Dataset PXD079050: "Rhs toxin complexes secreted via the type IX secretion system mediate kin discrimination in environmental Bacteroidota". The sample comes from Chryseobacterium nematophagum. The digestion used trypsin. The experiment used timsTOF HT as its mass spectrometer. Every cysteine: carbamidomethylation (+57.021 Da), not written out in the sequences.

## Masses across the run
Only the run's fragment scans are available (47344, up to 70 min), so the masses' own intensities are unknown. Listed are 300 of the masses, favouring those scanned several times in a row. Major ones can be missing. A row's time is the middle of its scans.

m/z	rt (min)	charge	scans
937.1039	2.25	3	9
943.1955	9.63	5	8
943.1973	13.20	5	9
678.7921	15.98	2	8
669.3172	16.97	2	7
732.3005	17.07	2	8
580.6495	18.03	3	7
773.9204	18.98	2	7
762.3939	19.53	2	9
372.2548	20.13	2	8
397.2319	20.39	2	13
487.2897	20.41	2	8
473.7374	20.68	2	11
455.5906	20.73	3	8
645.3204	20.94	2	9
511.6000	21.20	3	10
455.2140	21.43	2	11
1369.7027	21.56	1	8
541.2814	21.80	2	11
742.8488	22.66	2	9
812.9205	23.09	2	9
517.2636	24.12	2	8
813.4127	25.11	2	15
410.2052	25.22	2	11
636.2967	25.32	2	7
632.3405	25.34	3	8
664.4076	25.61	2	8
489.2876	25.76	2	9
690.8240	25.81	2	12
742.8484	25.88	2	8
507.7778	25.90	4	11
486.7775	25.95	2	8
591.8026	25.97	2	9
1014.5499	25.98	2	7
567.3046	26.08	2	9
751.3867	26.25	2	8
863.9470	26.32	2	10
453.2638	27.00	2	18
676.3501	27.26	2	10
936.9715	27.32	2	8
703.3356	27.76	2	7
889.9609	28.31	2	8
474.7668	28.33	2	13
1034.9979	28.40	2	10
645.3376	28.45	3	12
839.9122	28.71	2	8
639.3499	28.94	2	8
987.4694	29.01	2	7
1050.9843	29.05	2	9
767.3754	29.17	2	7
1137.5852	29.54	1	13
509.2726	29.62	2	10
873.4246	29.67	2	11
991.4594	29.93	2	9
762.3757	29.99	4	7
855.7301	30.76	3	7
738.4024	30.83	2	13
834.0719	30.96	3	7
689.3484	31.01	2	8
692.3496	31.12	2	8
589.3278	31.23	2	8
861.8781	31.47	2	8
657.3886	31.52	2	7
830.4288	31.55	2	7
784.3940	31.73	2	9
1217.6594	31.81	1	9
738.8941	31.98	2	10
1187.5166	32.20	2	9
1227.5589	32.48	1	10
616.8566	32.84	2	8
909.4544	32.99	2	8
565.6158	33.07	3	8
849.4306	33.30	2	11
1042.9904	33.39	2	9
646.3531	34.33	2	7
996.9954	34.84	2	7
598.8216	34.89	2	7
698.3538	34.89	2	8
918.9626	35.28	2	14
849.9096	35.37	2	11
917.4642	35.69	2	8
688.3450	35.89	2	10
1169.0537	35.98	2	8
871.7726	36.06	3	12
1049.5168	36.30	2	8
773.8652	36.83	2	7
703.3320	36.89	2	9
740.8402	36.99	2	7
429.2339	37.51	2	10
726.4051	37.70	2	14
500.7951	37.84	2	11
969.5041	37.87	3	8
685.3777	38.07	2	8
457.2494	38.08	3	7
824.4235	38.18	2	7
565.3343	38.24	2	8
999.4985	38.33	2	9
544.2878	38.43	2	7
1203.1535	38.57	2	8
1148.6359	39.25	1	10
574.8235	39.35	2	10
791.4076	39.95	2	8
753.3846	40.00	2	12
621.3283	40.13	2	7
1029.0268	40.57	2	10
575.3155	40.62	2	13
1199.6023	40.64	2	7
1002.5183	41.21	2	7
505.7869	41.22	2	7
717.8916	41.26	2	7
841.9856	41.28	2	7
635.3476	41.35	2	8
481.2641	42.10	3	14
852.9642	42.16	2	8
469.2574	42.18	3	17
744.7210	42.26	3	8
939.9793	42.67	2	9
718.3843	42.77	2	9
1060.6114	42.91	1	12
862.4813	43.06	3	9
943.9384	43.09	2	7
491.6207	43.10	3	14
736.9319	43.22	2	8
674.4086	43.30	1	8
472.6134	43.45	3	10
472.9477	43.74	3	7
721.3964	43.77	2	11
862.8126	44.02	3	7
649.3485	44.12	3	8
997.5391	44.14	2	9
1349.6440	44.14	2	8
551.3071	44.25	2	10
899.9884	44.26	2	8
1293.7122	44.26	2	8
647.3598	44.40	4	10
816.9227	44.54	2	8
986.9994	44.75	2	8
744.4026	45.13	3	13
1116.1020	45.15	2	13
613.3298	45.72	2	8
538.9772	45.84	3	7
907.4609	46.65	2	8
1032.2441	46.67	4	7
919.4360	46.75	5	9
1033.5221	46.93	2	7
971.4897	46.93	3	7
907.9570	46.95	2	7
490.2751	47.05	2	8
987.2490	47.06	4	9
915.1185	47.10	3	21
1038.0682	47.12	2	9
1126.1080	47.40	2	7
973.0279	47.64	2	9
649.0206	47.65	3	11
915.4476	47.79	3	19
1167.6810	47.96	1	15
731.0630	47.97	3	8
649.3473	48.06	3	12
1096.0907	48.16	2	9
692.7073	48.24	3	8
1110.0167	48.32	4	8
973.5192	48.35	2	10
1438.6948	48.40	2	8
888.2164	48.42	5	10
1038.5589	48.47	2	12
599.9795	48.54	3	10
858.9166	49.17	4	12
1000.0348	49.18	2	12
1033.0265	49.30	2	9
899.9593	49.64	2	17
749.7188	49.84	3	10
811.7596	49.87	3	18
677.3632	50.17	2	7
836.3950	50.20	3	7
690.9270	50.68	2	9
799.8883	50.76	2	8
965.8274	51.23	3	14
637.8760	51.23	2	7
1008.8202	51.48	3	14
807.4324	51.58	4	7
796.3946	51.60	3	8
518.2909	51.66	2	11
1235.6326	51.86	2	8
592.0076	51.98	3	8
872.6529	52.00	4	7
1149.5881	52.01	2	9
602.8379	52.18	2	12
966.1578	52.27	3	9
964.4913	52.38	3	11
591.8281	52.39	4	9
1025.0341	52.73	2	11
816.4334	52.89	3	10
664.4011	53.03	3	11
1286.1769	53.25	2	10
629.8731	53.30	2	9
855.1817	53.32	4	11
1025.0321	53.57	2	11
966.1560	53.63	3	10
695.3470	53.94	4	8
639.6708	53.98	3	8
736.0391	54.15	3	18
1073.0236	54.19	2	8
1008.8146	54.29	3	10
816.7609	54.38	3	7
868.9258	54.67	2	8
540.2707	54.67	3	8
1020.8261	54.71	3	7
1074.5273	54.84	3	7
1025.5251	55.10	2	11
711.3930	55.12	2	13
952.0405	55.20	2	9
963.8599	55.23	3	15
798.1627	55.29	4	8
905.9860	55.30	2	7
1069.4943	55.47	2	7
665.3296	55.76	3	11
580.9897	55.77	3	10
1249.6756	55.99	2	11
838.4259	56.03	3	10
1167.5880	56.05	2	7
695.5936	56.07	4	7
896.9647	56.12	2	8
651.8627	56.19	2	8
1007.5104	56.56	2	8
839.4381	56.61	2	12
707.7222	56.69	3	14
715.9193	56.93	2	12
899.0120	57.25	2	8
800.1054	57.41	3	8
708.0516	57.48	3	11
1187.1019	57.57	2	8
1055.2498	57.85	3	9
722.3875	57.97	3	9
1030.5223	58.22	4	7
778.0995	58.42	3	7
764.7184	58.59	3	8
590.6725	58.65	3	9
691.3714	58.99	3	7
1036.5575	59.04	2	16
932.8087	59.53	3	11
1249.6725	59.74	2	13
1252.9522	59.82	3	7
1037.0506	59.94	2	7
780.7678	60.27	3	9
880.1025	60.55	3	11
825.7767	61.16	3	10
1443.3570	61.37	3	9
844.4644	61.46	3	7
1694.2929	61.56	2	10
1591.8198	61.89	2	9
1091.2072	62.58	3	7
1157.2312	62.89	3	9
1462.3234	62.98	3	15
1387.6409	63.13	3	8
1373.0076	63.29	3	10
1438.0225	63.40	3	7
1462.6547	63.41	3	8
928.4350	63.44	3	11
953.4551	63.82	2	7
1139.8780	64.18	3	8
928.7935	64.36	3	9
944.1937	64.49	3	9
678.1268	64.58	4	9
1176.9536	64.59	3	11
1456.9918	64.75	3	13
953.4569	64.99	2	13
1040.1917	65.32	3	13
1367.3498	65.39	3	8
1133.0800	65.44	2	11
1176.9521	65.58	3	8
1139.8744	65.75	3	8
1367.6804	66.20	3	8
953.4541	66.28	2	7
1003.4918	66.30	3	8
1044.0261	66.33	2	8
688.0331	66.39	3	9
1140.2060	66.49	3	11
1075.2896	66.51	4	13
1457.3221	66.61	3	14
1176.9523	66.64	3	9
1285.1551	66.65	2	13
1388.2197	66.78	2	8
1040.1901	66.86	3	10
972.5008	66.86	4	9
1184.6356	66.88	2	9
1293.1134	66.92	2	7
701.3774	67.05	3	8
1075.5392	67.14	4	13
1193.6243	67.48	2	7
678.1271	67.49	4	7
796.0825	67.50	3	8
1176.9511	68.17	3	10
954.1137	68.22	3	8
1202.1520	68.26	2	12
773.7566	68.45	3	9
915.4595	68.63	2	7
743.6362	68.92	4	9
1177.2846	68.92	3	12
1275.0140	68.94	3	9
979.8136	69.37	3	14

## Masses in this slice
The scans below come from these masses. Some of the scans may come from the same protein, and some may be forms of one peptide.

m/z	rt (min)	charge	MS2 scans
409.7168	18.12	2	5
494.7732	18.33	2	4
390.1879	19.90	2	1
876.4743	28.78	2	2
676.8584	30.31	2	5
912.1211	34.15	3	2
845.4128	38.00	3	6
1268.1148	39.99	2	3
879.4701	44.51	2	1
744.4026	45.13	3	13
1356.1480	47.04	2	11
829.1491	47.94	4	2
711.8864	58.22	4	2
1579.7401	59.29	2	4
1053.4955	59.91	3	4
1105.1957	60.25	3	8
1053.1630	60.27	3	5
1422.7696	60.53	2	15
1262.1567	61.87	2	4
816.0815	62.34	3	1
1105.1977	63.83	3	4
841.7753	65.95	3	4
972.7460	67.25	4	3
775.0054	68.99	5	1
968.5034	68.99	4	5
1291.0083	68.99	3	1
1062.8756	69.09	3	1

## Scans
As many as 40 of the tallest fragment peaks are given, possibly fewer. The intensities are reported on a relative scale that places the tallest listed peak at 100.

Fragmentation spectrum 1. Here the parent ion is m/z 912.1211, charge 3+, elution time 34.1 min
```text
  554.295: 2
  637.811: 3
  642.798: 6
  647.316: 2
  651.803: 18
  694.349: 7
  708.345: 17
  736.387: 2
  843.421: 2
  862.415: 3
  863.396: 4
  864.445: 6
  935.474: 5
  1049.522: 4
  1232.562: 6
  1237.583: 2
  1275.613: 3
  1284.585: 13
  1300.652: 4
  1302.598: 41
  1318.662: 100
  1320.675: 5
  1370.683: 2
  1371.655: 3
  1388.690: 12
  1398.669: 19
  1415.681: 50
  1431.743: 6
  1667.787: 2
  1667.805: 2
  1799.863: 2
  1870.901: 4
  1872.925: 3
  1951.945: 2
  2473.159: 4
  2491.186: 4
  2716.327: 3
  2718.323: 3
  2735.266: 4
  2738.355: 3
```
Labelled peaks:
m/z 736.387: y6
m/z 864.445: y8
m/z 935.474: y9
m/z 1049.522: y10
m/z 1318.662: y13
m/z 1431.743: y14
m/z 647.316: b6
m/z 862.415: b8
m/z 1302.598: b13
m/z 651.803: b13(2+)
m/z 1415.681: b14
m/z 708.345: b14(2+)
m/z 1300.652: y13-H2O
m/z 1284.585: b13-H2O
m/z 642.798: b13-H2O(2+)
m/z 1398.669: b14-NH3
m/z 1667.805: b17-NH3
m/z 2473.159: b25-NH3
m/z 554.295: int(PTGNAI)
Best match: AKTCSVNTPTGNAIPTANAGADYTIPK isolated at M+1 (confidence 90%)

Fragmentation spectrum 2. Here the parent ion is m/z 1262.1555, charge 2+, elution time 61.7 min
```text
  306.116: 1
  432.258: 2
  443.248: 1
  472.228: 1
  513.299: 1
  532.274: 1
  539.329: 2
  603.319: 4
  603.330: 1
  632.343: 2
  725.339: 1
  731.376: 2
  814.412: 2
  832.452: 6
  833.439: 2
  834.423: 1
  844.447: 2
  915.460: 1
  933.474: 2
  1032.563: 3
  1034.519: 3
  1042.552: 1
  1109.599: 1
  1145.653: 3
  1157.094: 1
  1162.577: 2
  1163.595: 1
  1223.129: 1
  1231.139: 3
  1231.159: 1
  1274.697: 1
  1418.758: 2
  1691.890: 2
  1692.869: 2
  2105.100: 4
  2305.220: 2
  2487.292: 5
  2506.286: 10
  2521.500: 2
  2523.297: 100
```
Labelled peaks:
m/z 432.258: y4
m/z 832.452: y8
m/z 1032.563: y10
m/z 1145.653: y11
m/z 1274.697: y12
m/z 1418.758: y14
m/z 1691.890: y17
m/z 2105.100: y22
m/z 1109.599: y23(2+)
m/z 2305.220: y24
m/z 306.116: b3
m/z 532.274: b5
m/z 603.319: b6
m/z 731.376: b8
m/z 933.474: b10
m/z 1034.519: b11
m/z 1162.577: b13
m/z 814.412: b9-H2O
m/z 915.460: b10-H2O
m/z 2523.297: precursor
m/z 443.248: int(EITV)
Best match: M(ox)ASILAGATTTAGSEITVEALSSVAR (confidence 99%)

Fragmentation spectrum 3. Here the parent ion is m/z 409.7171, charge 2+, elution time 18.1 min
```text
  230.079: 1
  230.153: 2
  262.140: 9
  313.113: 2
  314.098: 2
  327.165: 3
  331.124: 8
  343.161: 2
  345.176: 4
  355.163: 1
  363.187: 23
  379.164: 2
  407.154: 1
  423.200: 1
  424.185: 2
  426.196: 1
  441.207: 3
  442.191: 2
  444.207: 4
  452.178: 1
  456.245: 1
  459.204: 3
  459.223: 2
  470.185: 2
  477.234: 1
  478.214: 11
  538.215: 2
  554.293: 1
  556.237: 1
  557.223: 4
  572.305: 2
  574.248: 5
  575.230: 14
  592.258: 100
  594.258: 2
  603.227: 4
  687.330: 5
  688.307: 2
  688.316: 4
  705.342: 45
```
Labelled peaks:
m/z 262.140: y2
m/z 363.187: y3
m/z 478.214: y4
m/z 592.258: y5
m/z 705.342: y6
m/z 456.245: b4
m/z 345.176: y3-H2O
m/z 574.248: y5-H2O
m/z 575.230: y5-NH3
m/z 687.330: y6-H2O
m/z 688.316: y6-NH3
m/z 313.113: int(NDT-H2O)
m/z 331.124: int(NDT)
m/z 343.161: int(IND)
m/z 444.207: int(INDT)
m/z 459.223: int(NDTK)
Best match: LINDTKD (confidence 99%)

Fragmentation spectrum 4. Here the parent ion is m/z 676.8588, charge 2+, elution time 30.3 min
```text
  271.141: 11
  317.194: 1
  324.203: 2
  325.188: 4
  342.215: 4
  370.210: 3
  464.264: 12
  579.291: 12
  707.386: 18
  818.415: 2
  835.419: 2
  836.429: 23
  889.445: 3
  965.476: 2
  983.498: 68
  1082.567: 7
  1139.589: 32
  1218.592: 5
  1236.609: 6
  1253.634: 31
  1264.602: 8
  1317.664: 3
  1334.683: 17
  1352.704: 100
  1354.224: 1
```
Labelled peaks:
m/z 317.194: y3
m/z 464.264: y4
m/z 579.291: y5
m/z 707.386: y6
m/z 836.429: y7
m/z 983.498: y8
m/z 1082.567: y9
m/z 1139.589: y10
m/z 1253.634: y11
m/z 271.141: b3
m/z 370.210: b4
m/z 889.445: b8
m/z 818.415: y7-H2O
m/z 1236.609: y11-NH3
m/z 342.215: a4
m/z 1352.704: precursor
Best match: VNGVFEKDFAAR (confidence 99%)

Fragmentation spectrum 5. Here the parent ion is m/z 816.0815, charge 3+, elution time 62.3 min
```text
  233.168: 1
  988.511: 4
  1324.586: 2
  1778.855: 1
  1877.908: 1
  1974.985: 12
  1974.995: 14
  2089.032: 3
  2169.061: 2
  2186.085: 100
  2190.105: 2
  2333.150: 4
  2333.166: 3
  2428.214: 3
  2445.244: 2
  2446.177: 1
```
Labelled peaks:
m/z 1324.586: y11
m/z 1778.855: y15
m/z 1974.985: y17
m/z 2089.032: y18
m/z 2186.085: y19
m/z 2333.150: y20
m/z 2169.061: y19-NH3
m/z 233.168: a2
Best match: LFPNPVIDILHVTNMTSEDYK (confidence 90%)

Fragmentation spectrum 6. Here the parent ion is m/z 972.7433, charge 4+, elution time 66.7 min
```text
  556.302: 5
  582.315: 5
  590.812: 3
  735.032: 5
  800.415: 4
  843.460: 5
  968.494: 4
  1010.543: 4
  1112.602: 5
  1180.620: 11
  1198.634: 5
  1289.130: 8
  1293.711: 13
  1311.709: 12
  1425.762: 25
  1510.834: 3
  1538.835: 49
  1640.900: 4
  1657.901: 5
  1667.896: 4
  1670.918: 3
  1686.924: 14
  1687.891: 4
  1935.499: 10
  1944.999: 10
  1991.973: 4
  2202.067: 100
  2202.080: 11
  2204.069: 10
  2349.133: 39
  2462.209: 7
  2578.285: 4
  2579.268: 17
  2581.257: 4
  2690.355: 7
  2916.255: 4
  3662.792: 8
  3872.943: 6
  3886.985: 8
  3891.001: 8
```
Labelled peaks:
m/z 1991.973: y17
m/z 735.032: y19(3+)
m/z 1289.130: y22(2+)
m/z 2690.355: y23
m/z 800.415: b7
m/z 1010.543: b9
m/z 556.302: b10(2+)
m/z 1198.634: b11
m/z 1311.709: b12
m/z 1425.762: b13
m/z 1538.835: b14
m/z 843.460: b15(2+)
m/z 1667.896: b30(2+)
m/z 1180.620: b11-H2O
m/z 590.812: b11-H2O(2+)
m/z 1293.711: b12-H2O
m/z 968.494: precursor-NH3(4+)
Best match: LINDTKDPITSINLFPNPVIDILHVTN(deam)M(ox)TSEDYK (confidence 55%); else LINDTKDPITSINLFPNPVIDILHVTNM(ox)TSEDYK isolated at M+1 (confidence 10%); else LINDTKDPITSINLFPN(deam)PVIDILHVTNM(ox)TSEDYK (confidence 5%)

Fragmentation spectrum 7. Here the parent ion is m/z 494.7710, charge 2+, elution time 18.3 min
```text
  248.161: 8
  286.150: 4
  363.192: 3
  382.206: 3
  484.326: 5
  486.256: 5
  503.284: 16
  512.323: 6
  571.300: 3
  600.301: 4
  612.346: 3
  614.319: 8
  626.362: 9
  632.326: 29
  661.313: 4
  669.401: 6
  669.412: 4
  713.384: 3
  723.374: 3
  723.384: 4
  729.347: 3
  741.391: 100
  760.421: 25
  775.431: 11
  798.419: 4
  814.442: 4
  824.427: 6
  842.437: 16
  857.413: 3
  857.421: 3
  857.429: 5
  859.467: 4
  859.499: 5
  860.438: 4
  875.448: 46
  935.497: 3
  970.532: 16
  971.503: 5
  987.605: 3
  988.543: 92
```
Labelled peaks:
m/z 248.161: y2
m/z 363.192: y3
m/z 859.499: y7
m/z 286.150: b2
m/z 512.323: b4
m/z 626.362: b5
m/z 741.391: b6
m/z 842.437: b7
m/z 382.206: b3-NH3
m/z 723.374: b6-H2O
m/z 824.427: b7-H2O
m/z 484.326: a4
m/z 814.442: a7
m/z 486.256: precursor-NH3(2+)
m/z 988.543: precursor
Best match: ERLINDTK (confidence 99%)

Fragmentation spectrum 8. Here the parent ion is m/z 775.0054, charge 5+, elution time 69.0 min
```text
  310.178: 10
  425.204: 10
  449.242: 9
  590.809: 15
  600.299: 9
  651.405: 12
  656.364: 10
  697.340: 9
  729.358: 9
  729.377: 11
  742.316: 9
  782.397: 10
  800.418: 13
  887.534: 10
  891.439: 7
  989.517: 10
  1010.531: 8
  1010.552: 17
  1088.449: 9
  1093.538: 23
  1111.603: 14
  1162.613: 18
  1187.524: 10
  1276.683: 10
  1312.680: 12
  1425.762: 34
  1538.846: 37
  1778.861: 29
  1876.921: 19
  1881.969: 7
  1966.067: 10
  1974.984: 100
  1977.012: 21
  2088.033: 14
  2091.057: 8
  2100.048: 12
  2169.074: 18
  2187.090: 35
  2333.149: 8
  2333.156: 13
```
Relative to scan 5, the neutral mass is about 1424.77 Da heavier. Shared peaks include scan 5's y15, y17 and y20.
Labelled peaks:
m/z 310.178: y2
m/z 425.204: y3
m/z 742.316: y6
m/z 1088.449: y9
m/z 1187.524: y10
m/z 1778.861: y15
m/z 1974.984: y17
m/z 1093.538: y19(2+)
m/z 729.358: y19(3+)
m/z 2333.149: y20
m/z 800.418: b7
m/z 449.242: b8(2+)
m/z 1010.552: b9
m/z 1111.603: b10
m/z 656.364: b12(2+)
m/z 1425.762: b13
m/z 1538.846: b14
m/z 2169.074: y19-NH3
m/z 782.397: b7-H2O
m/z 590.809: b11-H2O(2+)
m/z 1977.012: b18-NH3
m/z 651.405: int(PVIDIL)
Best match: LINDTKDPITSINLFPNPVIDILHVTNMTSEDYK (confidence 90%)

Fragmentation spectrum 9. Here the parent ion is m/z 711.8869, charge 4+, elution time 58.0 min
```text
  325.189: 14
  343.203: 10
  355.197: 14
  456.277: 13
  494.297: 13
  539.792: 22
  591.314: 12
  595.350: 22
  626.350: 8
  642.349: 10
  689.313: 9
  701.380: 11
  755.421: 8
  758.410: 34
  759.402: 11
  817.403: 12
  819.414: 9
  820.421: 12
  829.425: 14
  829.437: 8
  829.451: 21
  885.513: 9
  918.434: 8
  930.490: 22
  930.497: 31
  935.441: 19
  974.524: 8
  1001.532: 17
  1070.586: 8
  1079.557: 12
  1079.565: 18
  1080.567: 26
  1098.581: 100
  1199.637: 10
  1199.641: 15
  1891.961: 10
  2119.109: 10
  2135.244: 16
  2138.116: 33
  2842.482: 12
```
Labelled peaks:
m/z 494.297: y4
m/z 595.350: y5
m/z 758.410: y6
m/z 829.451: y7
m/z 930.490: y8
m/z 1001.532: y9
m/z 1098.581: y10
m/z 1199.637: y11
m/z 343.203: b4
m/z 456.277: b5
m/z 701.380: b8
m/z 885.513: b10
m/z 1080.567: y10-H2O
m/z 591.314: y11-H2O(2+)
m/z 325.189: b4-H2O
Best match: GATLIGSTALTTSTVTGLTPATAYTFTVK (confidence 90%)

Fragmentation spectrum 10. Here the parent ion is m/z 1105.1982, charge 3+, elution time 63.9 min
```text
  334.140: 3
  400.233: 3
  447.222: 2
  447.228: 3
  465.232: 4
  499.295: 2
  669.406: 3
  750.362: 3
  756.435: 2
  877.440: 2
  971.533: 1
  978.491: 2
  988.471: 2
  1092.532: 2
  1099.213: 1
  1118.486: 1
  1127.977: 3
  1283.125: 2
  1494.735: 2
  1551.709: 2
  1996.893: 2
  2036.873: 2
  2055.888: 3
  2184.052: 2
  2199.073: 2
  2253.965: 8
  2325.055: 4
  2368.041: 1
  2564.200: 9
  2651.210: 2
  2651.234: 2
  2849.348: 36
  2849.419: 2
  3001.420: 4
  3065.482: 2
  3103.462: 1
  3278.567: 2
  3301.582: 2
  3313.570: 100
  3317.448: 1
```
Labelled peaks:
m/z 2564.200: y23
m/z 2651.234: y24
m/z 2849.348: y26
m/z 465.232: b4
m/z 750.362: b7
m/z 334.140: b3-H2O
m/z 447.222: b4-H2O
m/z 3313.570: precursor
Best match: YSTLPTSPCGTFTYGQVEDYTINIASSGKR (confidence 60%)

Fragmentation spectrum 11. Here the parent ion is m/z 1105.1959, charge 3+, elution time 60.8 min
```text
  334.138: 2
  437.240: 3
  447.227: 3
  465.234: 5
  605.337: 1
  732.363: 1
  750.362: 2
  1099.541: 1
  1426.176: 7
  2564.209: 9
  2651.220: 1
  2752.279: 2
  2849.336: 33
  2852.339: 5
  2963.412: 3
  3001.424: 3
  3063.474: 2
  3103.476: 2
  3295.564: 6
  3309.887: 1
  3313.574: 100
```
Labelled peaks:
m/z 605.337: y6
m/z 2564.209: y23
m/z 2651.220: y24
m/z 2752.279: y25
m/z 2849.336: y26
m/z 3063.474: y28
m/z 465.234: b4
m/z 750.362: b7
m/z 334.138: b3-H2O
m/z 447.227: b4-H2O
m/z 732.363: b7-H2O
m/z 437.240: a4
m/z 3313.574: precursor
Best match: YSTLPTSPCGTFTYGQVEDYTINIASSGKR (confidence 60%)

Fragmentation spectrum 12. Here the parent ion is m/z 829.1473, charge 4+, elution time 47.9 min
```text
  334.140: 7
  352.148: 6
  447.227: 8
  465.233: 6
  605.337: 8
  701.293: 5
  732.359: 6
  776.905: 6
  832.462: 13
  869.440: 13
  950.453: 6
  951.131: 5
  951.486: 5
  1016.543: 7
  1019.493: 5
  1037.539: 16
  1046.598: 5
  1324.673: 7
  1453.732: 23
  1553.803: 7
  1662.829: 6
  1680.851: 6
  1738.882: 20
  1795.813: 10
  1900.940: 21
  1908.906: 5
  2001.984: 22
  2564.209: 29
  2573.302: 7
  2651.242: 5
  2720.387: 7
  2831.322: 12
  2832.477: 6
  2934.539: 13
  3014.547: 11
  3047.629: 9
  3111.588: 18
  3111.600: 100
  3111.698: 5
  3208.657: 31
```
Labelled peaks:
m/z 605.337: y6
m/z 832.462: y8
m/z 1046.598: y10
m/z 1324.673: y12
m/z 1453.732: y13
m/z 776.905: y14(2+)
m/z 1680.851: y15
m/z 869.440: y16(2+)
m/z 1900.940: y17
m/z 2001.984: y18
m/z 2564.209: y23
m/z 2651.242: y24
m/z 950.453: y26(3+)
m/z 352.148: b3
m/z 465.233: b4
m/z 1662.829: y15-H2O
m/z 2831.322: y26-H2O
m/z 334.140: b3-H2O
m/z 447.227: b4-H2O
m/z 732.359: b7-H2O
Best match: YSTLPTSPCGTFTYGQVEDYTINIASSGKR (confidence 90%)

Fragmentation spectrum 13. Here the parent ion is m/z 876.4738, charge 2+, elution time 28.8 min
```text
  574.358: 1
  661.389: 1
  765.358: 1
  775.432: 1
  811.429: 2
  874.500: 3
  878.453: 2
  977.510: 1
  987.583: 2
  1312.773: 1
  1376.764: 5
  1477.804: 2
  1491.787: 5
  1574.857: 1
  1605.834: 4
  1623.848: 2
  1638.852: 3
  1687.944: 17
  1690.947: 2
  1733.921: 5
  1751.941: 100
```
Labelled peaks:
m/z 574.358: y5
m/z 661.389: y6
m/z 775.432: y7
m/z 874.500: y8
m/z 987.583: y9
m/z 1376.764: y13
m/z 1491.787: y14
m/z 1638.852: y15
m/z 765.358: b7
m/z 878.453: b8
m/z 977.510: b9
m/z 1605.834: b15
m/z 1574.857: y15-CH4SO
m/z 1751.941: precursor
Best match: IFDM(ox)GGKLVNSGKLEK (confidence 99%)

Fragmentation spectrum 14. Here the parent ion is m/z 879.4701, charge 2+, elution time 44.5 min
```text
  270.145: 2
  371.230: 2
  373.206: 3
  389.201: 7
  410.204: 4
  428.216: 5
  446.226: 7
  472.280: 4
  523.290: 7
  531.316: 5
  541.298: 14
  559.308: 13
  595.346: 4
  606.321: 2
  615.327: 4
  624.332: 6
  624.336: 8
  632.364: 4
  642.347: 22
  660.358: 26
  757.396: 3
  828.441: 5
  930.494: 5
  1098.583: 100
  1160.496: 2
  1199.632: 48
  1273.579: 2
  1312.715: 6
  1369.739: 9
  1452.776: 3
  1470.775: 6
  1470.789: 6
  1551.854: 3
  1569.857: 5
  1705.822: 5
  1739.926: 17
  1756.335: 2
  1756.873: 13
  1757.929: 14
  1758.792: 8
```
Compared with scan 9, this peptide measures about 1086.59 Da lighter. Recurring here: that scan's y5, y8, y10 and y11.
Labelled peaks:
m/z 595.346: y5
m/z 930.494: y8
m/z 1098.583: y10
m/z 1199.632: y11
m/z 1312.715: y12
m/z 1369.739: y13
m/z 1470.789: y14
m/z 1569.857: y15
m/z 389.201: b4
m/z 446.226: b5
m/z 559.308: b6
m/z 660.358: b7
m/z 828.441: b9
m/z 1452.776: y14-H2O
m/z 1551.854: y15-H2O
m/z 270.145: b3-H2O
m/z 428.216: b5-H2O
m/z 541.298: b6-H2O
m/z 642.347: b7-H2O
m/z 531.316: a6
m/z 632.364: a7
m/z 1757.929: precursor
m/z 371.230: int(VTGL)
m/z 373.206: int(TGLT)
Best match: STVTGLTPATAYTFTVK (confidence 99%)

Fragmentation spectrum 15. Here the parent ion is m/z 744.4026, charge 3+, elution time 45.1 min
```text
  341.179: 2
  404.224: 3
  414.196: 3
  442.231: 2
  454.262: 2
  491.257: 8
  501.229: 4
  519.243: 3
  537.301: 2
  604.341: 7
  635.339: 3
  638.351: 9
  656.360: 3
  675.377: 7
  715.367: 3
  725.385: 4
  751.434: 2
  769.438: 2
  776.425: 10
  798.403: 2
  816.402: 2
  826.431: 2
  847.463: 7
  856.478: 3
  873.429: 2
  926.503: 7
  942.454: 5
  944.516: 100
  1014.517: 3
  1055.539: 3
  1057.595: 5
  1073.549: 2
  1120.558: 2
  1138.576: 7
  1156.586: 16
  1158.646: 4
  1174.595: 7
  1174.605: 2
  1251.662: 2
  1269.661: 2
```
Labelled peaks:
m/z 404.224: y4
m/z 491.257: y5
m/z 604.341: y6
m/z 675.377: y7
m/z 776.425: y8
m/z 847.463: y9
m/z 944.516: y10
m/z 1057.595: y11
m/z 1158.646: y12
m/z 519.243: b6
m/z 715.367: b8
m/z 816.402: b9
m/z 873.429: b10
m/z 1073.549: b12
m/z 1174.595: b13
m/z 926.503: y10-H2O
m/z 414.196: b5-H2O
m/z 501.229: b6-H2O
m/z 798.403: b9-H2O
m/z 942.454: b11-H2O
m/z 1055.539: b12-H2O
m/z 1156.586: b13-H2O
m/z 1269.661: b14-H2O
m/z 341.179: int(PATA)
m/z 442.231: int(PVTGS)
m/z 454.262: int(PATAL)
Best match: AASTTSPVTGSITIPATALSGATR (confidence 99%)

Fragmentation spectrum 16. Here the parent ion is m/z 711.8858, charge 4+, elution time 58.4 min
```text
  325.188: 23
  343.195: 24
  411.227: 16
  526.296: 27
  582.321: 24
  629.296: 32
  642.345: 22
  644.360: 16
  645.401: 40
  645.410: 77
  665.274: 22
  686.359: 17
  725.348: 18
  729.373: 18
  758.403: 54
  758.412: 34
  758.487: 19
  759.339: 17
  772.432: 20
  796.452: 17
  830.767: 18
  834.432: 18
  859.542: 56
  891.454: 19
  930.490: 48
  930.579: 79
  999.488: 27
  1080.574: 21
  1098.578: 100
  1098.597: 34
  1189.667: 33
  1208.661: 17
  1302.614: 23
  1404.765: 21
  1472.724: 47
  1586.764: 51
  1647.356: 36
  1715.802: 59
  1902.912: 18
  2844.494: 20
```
Same precursor as scan 9 and at about the same time. Recurring here: that scan's b4, y6, y8 and y10.
Labelled peaks:
m/z 758.412: y6
m/z 930.490: y8
m/z 1098.578: y10
m/z 343.195: b4
m/z 772.432: b9
m/z 1080.574: y10-H2O
m/z 325.188: b4-H2O
m/z 582.321: b7-H2O
Best match: GATLIGSTALTTSTVTGLTPATAYTFTVK (confidence 60%)

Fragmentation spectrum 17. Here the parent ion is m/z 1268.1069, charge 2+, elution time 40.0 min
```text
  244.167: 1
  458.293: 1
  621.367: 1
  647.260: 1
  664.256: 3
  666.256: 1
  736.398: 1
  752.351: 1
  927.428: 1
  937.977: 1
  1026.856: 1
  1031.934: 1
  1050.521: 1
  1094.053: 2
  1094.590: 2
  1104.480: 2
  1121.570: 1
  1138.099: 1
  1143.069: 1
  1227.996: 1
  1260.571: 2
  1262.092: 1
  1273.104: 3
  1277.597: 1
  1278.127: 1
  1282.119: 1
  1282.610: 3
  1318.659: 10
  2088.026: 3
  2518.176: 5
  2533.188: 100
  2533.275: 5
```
Labelled peaks:
m/z 244.167: y2
m/z 458.293: y4
m/z 621.367: y5
m/z 736.398: y6
m/z 1318.659: y13
m/z 2088.026: y21
m/z 1094.053: y22(2+)
m/z 664.256: b6
m/z 1104.480: b11
Best match: TCSVN(deam)TPTGNAIPTANAGADYTIPK (confidence 85%)

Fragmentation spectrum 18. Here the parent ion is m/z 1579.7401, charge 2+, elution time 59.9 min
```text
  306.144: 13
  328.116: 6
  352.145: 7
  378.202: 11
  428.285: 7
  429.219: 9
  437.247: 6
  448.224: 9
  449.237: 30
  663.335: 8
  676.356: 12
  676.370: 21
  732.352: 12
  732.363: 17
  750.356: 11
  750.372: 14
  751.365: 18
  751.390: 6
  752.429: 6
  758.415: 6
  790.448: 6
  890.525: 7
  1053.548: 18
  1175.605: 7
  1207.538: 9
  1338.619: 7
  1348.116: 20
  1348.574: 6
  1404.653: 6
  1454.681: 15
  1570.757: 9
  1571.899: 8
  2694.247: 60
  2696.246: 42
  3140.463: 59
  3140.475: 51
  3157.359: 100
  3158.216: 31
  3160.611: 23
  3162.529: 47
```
Labelled peaks:
m/z 378.202: y4
m/z 449.237: y5
m/z 676.356: y7
m/z 1053.548: y10
m/z 2694.247: y25
m/z 1454.681: y27(2+)
m/z 352.145: b3
m/z 663.335: b6
m/z 750.372: b7
m/z 1338.619: y25-H2O(2+)
m/z 732.352: b7-H2O
m/z 306.144: int(GTF)
Best match: YSTLPTSPCGTFTYGQ(deam)VEDYTINIASSGK (confidence 75%)

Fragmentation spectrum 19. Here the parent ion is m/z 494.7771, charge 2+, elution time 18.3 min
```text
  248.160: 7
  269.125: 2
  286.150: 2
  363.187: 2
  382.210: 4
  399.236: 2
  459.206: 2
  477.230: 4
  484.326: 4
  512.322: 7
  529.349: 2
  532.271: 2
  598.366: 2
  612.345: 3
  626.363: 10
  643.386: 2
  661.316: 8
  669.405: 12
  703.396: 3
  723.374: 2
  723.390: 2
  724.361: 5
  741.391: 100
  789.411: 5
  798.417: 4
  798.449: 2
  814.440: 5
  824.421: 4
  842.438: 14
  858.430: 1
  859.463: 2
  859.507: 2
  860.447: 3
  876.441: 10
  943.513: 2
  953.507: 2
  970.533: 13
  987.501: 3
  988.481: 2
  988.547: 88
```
Same precursor as scan 7 and at about the same time. Recurring here: scan 7's b2, b4, b5, b6, b7, y2, y3 and y7.
Labelled peaks:
m/z 248.160: y2
m/z 363.187: y3
m/z 477.230: y4
m/z 703.396: y6
m/z 859.507: y7
m/z 286.150: b2
m/z 399.236: b3
m/z 512.322: b4
m/z 626.363: b5
m/z 741.391: b6
m/z 842.438: b7
m/z 269.125: b2-NH3
m/z 382.210: b3-NH3
m/z 723.374: b6-H2O
m/z 724.361: b6-NH3
m/z 824.421: b7-H2O
m/z 484.326: a4
m/z 598.366: a5
m/z 814.440: a7
m/z 988.547: precursor
Best match: ERLINDTK (confidence 99%)

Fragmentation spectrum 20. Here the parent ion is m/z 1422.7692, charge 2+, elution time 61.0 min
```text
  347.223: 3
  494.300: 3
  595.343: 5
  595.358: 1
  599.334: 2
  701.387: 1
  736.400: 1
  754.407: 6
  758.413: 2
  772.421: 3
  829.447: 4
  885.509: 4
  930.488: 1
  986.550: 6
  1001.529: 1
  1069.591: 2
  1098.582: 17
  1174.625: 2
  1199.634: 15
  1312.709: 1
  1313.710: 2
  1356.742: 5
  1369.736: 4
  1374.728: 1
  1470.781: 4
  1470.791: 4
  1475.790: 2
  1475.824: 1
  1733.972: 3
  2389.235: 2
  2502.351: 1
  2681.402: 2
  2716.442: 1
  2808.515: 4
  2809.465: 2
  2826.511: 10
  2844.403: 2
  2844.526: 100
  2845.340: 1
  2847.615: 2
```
The same neutral mass as scan 9, in a different charge state, but 3 min later. The peaks in common include scan 9's y4, y5, y6, y7, y8, y9, y10 and y11.
Labelled peaks:
m/z 347.223: y3
m/z 494.300: y4
m/z 595.343: y5
m/z 758.413: y6
m/z 829.447: y7
m/z 930.488: y8
m/z 1001.529: y9
m/z 1098.582: y10
m/z 1199.634: y11
m/z 1312.709: y12
m/z 1369.736: y13
m/z 1470.781: y14
m/z 2389.235: y24
m/z 2502.351: y25
m/z 2716.442: y27
m/z 701.387: b8
m/z 772.421: b9
m/z 885.509: b10
m/z 986.550: b11
m/z 1174.625: b13
m/z 1374.728: b15
m/z 1475.790: b16
m/z 754.407: b9-H2O
m/z 1069.591: b12-H2O
m/z 1356.742: b15-H2O
m/z 2844.526: precursor
Best match: GATLIGSTALTTSTVTGLTPATAYTFTVK (confidence 99%)

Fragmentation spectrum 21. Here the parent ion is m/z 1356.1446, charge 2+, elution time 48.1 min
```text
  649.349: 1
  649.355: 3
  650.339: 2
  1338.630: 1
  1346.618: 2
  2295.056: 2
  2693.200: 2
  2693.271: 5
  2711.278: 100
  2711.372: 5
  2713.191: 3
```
Labelled peaks:
m/z 649.349: y6
m/z 1346.618: precursor-H2O(2+)
Best match: FGTINNTSTGTAGYEDFTAISTNVTK isolated at M+1 (confidence 20%); else FGTIN(deam)NTSTGTAGYEDFTAISTNVTK (confidence 10%); else FGTINN(deam)TSTGTAGYEDFTAISTNVTK (confidence 10%); else FGTINNTSTGTAGYEDFTAISTN(deam)VTK (confidence 10%)

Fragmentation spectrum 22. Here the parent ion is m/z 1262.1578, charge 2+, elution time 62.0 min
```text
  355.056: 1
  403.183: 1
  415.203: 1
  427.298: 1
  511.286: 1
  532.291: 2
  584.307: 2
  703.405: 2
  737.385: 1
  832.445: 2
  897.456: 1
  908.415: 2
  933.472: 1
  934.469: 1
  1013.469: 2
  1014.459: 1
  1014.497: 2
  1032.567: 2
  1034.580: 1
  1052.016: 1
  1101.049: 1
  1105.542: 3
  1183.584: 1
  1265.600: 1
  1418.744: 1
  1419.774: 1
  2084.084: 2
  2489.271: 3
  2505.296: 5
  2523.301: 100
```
The same precursor as scan 2 and at about the same time. The peaks in common include scan 2's b10, y8, y10 and y14.
Labelled peaks:
m/z 703.405: y7
m/z 832.445: y8
m/z 1032.567: y10
m/z 1418.744: y14
m/z 933.472: b10
m/z 1105.542: b12
m/z 2523.301: precursor
m/z 934.469: b10 M+1
Best match: M(ox)ASILAGATTTAGSEITVEALSSVAR (confidence 60%)

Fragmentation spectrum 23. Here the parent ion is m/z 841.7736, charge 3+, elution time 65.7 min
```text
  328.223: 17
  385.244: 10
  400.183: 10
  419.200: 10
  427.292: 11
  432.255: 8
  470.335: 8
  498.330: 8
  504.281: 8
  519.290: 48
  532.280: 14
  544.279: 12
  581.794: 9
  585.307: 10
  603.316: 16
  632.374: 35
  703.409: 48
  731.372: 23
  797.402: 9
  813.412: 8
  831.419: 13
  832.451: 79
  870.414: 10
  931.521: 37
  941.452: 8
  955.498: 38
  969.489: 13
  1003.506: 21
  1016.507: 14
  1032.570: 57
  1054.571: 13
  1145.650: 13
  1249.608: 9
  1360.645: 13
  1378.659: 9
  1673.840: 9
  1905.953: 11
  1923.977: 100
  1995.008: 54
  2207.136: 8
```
The same neutral mass as scan 2, at another charge, but 4 min later. Recurring here: that scan's b5, b6, b8, y4, y8, y10 and y11.
Labelled peaks:
m/z 432.255: y4
m/z 519.290: y5
m/z 632.374: y6
m/z 703.409: y7
m/z 832.451: y8
m/z 931.521: y9
m/z 1032.570: y10
m/z 1145.650: y11
m/z 419.200: b4
m/z 532.280: b5
m/z 603.316: b6
m/z 731.372: b8
m/z 1249.608: b14
m/z 1378.659: b15
m/z 585.307: b6-H2O
m/z 1016.507: b11-H2O
m/z 1360.645: b15-H2O
m/z 1673.840: b18-H2O
m/z 385.244: int(ASIL)
Best match: M(ox)ASILAGATTTAGSEITVEALSSVAR (confidence 99%)

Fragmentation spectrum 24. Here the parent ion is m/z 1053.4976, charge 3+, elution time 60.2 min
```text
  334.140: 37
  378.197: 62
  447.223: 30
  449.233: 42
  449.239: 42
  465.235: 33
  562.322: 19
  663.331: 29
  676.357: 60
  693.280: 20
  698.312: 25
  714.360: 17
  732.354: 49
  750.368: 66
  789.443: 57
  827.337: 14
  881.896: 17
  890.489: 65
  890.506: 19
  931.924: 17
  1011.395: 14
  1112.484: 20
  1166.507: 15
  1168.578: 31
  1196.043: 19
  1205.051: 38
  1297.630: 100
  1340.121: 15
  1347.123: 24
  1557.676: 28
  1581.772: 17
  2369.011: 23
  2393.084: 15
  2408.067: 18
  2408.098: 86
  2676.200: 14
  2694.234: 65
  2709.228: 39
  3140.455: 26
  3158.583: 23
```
Labelled peaks:
m/z 378.197: y4
m/z 449.233: y5
m/z 562.322: y6
m/z 676.357: y7
m/z 789.443: y8
m/z 890.489: y9
m/z 1168.578: y11
m/z 1297.630: y12
m/z 1581.772: y15
m/z 2408.098: y22
m/z 1347.123: y25(2+)
m/z 465.235: b4
m/z 663.331: b6
m/z 750.368: b7
m/z 2369.011: b21
m/z 2709.228: b24
m/z 1196.043: y22-NH3(2+)
m/z 2676.200: y25-NH3
m/z 334.140: b3-H2O
m/z 447.223: b4-H2O
m/z 732.354: b7-H2O
Best match: YSTLPTSPCGTFTYGQVEDYTINIASSGK isolated at M+1 (confidence 85%)

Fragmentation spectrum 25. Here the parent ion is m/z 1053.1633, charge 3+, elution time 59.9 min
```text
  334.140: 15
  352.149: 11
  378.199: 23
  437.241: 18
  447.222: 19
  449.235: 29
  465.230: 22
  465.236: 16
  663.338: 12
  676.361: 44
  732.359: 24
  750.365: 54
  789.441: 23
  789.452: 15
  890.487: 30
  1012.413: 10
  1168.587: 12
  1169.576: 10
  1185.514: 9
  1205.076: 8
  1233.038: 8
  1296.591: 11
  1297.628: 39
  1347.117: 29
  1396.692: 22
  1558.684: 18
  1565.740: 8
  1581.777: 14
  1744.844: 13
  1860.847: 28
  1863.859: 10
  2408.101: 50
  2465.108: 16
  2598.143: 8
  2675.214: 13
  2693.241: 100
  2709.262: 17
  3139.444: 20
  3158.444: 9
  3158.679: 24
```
Relative to scan 12, the neutral mass is about 156.09 Da lighter. Recurring here: that scan's b3 and b4. Moved by the same mass: that scan's y6 to 449.235 (y5 here), y8 to 676.361 (y7 here), y10 to 890.487 (y9 here), y12 to 1168.587 (y11 here), y13 to 1297.628 (y12 here).
Labelled peaks:
m/z 378.199: y4
m/z 449.235: y5
m/z 676.361: y7
m/z 789.441: y8
m/z 890.487: y9
m/z 1168.587: y11
m/z 1297.628: y12
m/z 1396.692: y13
m/z 1581.777: y15
m/z 1744.844: y16
m/z 2408.101: y22
m/z 2693.241: y25
m/z 1347.117: y25(2+)
m/z 352.149: b3
m/z 465.236: b4
m/z 663.338: b6
m/z 750.365: b7
m/z 1860.847: b17
m/z 2709.262: b24
m/z 437.241: y9-NH3(2+)
m/z 2675.214: y25-H2O
m/z 334.140: b3-H2O
m/z 447.222: b4-H2O
m/z 732.359: b7-H2O
m/z 1558.684: b14-H2O
m/z 2465.108: b22-NH3
Best match: YSTLPTSPCGTFTYGQVEDYTINIASSGK (confidence 99%)

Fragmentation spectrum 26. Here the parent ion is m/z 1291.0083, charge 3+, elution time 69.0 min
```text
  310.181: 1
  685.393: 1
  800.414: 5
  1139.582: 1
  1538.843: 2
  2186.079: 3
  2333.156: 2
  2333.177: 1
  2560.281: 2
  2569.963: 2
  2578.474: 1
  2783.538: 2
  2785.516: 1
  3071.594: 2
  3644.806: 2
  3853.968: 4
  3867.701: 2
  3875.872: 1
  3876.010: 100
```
The same neutral mass as scan 8, at another charge and at about the same time. Recurring here: scan 8's b7, b14, y2 and y20.
Labelled peaks:
m/z 310.181: y2
m/z 2186.079: y19
m/z 2333.156: y20
m/z 2560.281: y22
m/z 3071.594: y27
m/z 3644.806: y32
m/z 685.393: b6
m/z 800.414: b7
m/z 1538.843: b14
m/z 2783.538: b25
Best match: LINDTKDPITSINLFPNPVIDILHVTNMTSEDYK (confidence 60%)

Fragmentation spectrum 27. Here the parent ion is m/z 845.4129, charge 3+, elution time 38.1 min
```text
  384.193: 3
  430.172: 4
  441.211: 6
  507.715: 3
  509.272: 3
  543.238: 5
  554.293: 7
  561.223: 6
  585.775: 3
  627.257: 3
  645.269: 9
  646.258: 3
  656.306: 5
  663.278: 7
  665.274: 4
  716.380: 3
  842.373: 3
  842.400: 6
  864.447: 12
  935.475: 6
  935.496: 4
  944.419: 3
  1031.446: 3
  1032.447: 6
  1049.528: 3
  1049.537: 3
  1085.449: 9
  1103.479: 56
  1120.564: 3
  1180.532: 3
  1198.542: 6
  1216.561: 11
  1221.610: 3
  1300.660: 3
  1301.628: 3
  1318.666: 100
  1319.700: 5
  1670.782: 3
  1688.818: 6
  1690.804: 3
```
Against scan 17, the neutral mass is about 0.98 Da lighter. Recurring here: that scan's y13. Moved by the same mass: scan 17's b6 to 663.278, b11 to 1103.479.
Labelled peaks:
m/z 864.447: y8
m/z 1049.528: y10
m/z 1120.564: y11
m/z 1221.610: y12
m/z 1318.666: y13
m/z 716.380: y14(2+)
m/z 663.278: b6
m/z 1032.447: b10
m/z 1103.479: b11
m/z 1216.561: b12
m/z 1670.782: b17
m/z 1300.660: y13-H2O
m/z 1301.628: y13-NH3
m/z 430.172: b4-H2O
m/z 645.269: b6-H2O
m/z 441.211: int(PTGNA)
m/z 554.293: int(PTGNAI)
Best match: TCSVNTPTGNAIPTANAGADYTIPK (confidence 90%)

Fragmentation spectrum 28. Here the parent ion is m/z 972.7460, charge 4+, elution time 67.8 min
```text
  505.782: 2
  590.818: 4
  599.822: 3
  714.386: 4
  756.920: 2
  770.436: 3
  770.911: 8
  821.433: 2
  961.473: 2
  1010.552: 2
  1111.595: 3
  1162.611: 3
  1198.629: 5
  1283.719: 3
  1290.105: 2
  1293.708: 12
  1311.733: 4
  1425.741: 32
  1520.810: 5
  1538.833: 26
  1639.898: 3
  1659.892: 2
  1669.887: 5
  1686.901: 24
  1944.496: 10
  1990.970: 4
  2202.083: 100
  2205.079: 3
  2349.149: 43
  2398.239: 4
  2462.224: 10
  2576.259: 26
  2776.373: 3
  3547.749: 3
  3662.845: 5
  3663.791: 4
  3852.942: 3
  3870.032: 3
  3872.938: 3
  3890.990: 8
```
Labelled peaks:
m/z 1990.970: y17
m/z 2202.083: y19
m/z 2349.149: y20
m/z 2462.224: y21
m/z 2576.259: y22
m/z 2776.373: y24
m/z 1010.552: b9
m/z 505.782: b9(2+)
m/z 1111.595: b10
m/z 1198.629: b11
m/z 599.822: b11(2+)
m/z 1311.733: b12
m/z 1425.741: b13
m/z 1538.833: b14
m/z 2398.239: y21-CH4SO
m/z 590.818: b11-H2O(2+)
m/z 1293.708: b12-H2O
m/z 1520.810: b14-H2O
m/z 1283.719: a12
Best match: LINDTKDPITSINLFPNPVIDILHVTNM(ox)TSEDYK isolated at M+1 (confidence 45%); else LINDTKDPITSIN(deam)LFPNPVIDILHVTNM(ox)TSEDYK (confidence 5%)

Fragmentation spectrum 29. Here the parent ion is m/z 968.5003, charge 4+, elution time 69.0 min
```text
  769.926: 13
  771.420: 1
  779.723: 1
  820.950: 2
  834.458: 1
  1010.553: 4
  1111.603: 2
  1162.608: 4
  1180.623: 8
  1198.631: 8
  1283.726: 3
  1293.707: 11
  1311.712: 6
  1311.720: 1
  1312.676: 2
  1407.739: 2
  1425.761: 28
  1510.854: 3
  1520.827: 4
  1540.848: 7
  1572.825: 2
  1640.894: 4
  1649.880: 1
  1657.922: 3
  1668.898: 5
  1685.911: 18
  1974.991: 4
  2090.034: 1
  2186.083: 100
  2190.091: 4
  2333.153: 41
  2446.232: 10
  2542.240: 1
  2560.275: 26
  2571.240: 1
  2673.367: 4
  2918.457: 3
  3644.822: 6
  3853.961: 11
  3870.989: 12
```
Same neutral mass as scan 8, in a different charge state and at about the same time. Shared peaks include that scan's b9, b10, b13, y17 and y20.
Labelled peaks:
m/z 1974.991: y17
m/z 2186.083: y19
m/z 2333.153: y20
m/z 2446.232: y21
m/z 2560.275: y22
m/z 2673.367: y23
m/z 3644.822: y32
m/z 1010.553: b9
m/z 1111.603: b10
m/z 1198.631: b11
m/z 1311.712: b12
m/z 1425.761: b13
m/z 769.926: b14(2+)
m/z 1685.911: b15
m/z 1180.623: b11-H2O
m/z 1293.707: b12-H2O
m/z 1407.739: b13-H2O
m/z 1520.827: b14-H2O
m/z 1668.898: b15-NH3
m/z 834.458: b15-H2O(2+)
m/z 1283.726: a12
m/z 1657.922: a15
m/z 3870.989: precursor
Best match: LINDTKDPITSINLFPNPVIDILHVTNMTSEDYK (confidence 90%)

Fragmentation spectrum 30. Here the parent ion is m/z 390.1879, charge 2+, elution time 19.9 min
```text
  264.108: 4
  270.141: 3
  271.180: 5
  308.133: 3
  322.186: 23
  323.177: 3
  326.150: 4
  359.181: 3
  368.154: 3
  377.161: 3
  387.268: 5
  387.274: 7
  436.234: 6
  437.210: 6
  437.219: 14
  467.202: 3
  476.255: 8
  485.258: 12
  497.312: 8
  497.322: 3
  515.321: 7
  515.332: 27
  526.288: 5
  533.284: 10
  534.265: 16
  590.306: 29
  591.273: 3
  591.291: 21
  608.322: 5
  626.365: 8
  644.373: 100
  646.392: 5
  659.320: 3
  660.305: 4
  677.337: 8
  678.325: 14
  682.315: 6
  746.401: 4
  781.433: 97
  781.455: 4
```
Labelled peaks:
m/z 322.186: y2
m/z 437.210: y3
m/z 534.265: y4
m/z 591.291: y5
m/z 678.325: y6
m/z 660.305: y6-H2O
Best match: TSGPN(deam)FR (confidence 95%)

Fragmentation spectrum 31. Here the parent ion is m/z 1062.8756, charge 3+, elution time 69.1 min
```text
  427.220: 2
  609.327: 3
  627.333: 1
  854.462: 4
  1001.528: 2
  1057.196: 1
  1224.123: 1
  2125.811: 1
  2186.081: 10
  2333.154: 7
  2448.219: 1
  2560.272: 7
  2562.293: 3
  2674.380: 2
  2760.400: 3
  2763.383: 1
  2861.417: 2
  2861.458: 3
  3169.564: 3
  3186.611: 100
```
Compared with scan 29, the neutral mass is about 684.37 Da lighter. The peaks in common include scan 29's y19, y20 and y22. Shifted by that mass: scan 29's b12 to 627.333 (b6 here), b15 to 1001.528 (b9 here).
Labelled peaks:
m/z 2186.081: y19
m/z 2333.154: y20
m/z 2560.272: y22
m/z 2760.400: y24
m/z 2861.458: y25
m/z 427.220: b4
m/z 627.333: b6
m/z 854.462: b8
m/z 1001.528: b9
m/z 609.327: b6-H2O
m/z 1057.196: precursor-NH3(3+)
m/z 3186.611: precursor
Best match: DPITSINLFPNPVIDILHVTNMTSEDYK (confidence 60%)

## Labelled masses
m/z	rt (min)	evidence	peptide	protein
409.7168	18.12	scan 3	LINDTKD	T9SS C-terminal target domain-containing protein (A0A3M7LD22)
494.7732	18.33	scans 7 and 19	ERLINDTK	T9SS C-terminal target domain-containing protein (A0A3M7LD22)
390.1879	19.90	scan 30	TSGPN(deam)FR	T9SS C-terminal target domain-containing protein (A0A3M7LD22)
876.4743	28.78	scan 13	IFDM(ox)GGKLVNSGKLEK	T9SS C-terminal target domain-containing protein (A0A3M7LD22)
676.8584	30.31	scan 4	VNGVFEKDFAAR	T9SS C-terminal target domain-containing protein (A0A3M7LD22)
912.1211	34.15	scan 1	AKTCSVNTPTGNAIPTANAGADYTIPK isolated at M+1	T9SS C-terminal target domain-containing protein (A0A3M7LD22)
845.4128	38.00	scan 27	TCSVNTPTGNAIPTANAGADYTIPK	T9SS C-terminal target domain-containing protein (A0A3M7LD22)
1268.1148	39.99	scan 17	TCSVN(deam)TPTGNAIPTANAGADYTIPK	T9SS C-terminal target domain-containing protein (A0A3M7LD22)
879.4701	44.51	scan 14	STVTGLTPATAYTFTVK	T9SS C-terminal target domain-containing protein (A0A3M7LD22)
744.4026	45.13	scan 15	AASTTSPVTGSITIPATALSGATR	T9SS C-terminal target domain-containing protein (A0A3M7LD22)
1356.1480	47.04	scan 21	FGTINNTSTGTAGYEDFTAISTNVTK isolated at M+1 (only a guess)	T9SS C-terminal target domain-containing protein (A0A3M7LD22), if the peptide is right
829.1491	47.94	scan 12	YSTLPTSPCGTFTYGQVEDYTINIASSGKR	T9SS C-terminal target domain-containing protein (A0A3M7LD22)
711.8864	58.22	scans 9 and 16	GATLIGSTALTTSTVTGLTPATAYTFTVK	T9SS C-terminal target domain-containing protein (A0A3M7LD22)
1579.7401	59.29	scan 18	YSTLPTSPCGTFTYGQ(deam)VEDYTINIASSGK (uncertain)	T9SS C-terminal target domain-containing protein (A0A3M7LD22), if the peptide is right
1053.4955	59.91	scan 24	YSTLPTSPCGTFTYGQVEDYTINIASSGK isolated at M+1	T9SS C-terminal target domain-containing protein (A0A3M7LD22)
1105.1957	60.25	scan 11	YSTLPTSPCGTFTYGQVEDYTINIASSGKR (uncertain)	T9SS C-terminal target domain-containing protein (A0A3M7LD22), if the peptide is right
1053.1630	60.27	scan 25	YSTLPTSPCGTFTYGQVEDYTINIASSGK	T9SS C-terminal target domain-containing protein (A0A3M7LD22)
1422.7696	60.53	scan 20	GATLIGSTALTTSTVTGLTPATAYTFTVK	T9SS C-terminal target domain-containing protein (A0A3M7LD22)
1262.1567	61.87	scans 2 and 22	M(ox)ASILAGATTTAGSEITVEALSSVAR	T9SS C-terminal target domain-containing protein (A0A3M7LD22)
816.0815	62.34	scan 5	LFPNPVIDILHVTNMTSEDYK	T9SS C-terminal target domain-containing protein (A0A3M7LD22)
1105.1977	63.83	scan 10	YSTLPTSPCGTFTYGQVEDYTINIASSGKR (uncertain)	T9SS C-terminal target domain-containing protein (A0A3M7LD22), if the peptide is right
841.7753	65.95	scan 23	M(ox)ASILAGATTTAGSEITVEALSSVAR	T9SS C-terminal target domain-containing protein (A0A3M7LD22)
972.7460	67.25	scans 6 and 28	LINDTKDPITSINLFPNPVIDILHVTN(deam)M(ox)TSEDYK (uncertain)	T9SS C-terminal target domain-containing protein (A0A3M7LD22), if the peptide is right
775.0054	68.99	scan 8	LINDTKDPITSINLFPNPVIDILHVTNMTSEDYK	T9SS C-terminal target domain-containing protein (A0A3M7LD22)
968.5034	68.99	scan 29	LINDTKDPITSINLFPNPVIDILHVTNMTSEDYK	T9SS C-terminal target domain-containing protein (A0A3M7LD22)
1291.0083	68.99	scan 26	LINDTKDPITSINLFPNPVIDILHVTNMTSEDYK (uncertain)	T9SS C-terminal target domain-containing protein (A0A3M7LD22), if the peptide is right
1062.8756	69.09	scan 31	DPITSINLFPNPVIDILHVTNMTSEDYK (uncertain)	T9SS C-terminal target domain-containing protein (A0A3M7LD22), if the peptide is right

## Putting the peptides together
- Scans 1, 2, 3, 4, 5, 7, 8, 9, 12, 13, 14, 15, 17, 19, 20, 23, 24, 25, 27, 29 and 30: 15 peptides of T9SS C-terminal target domain-containing protein (D1632_11050, A0A3M7LD22). These scans cover residues 232-243, 404-430, 474-480, 495-520, 695-723, 837-860 and 867-948 of its 975 residues. Scans 6, 10, 11, 16, 18, 21, 22, 26, 28 and 31 may belong here too.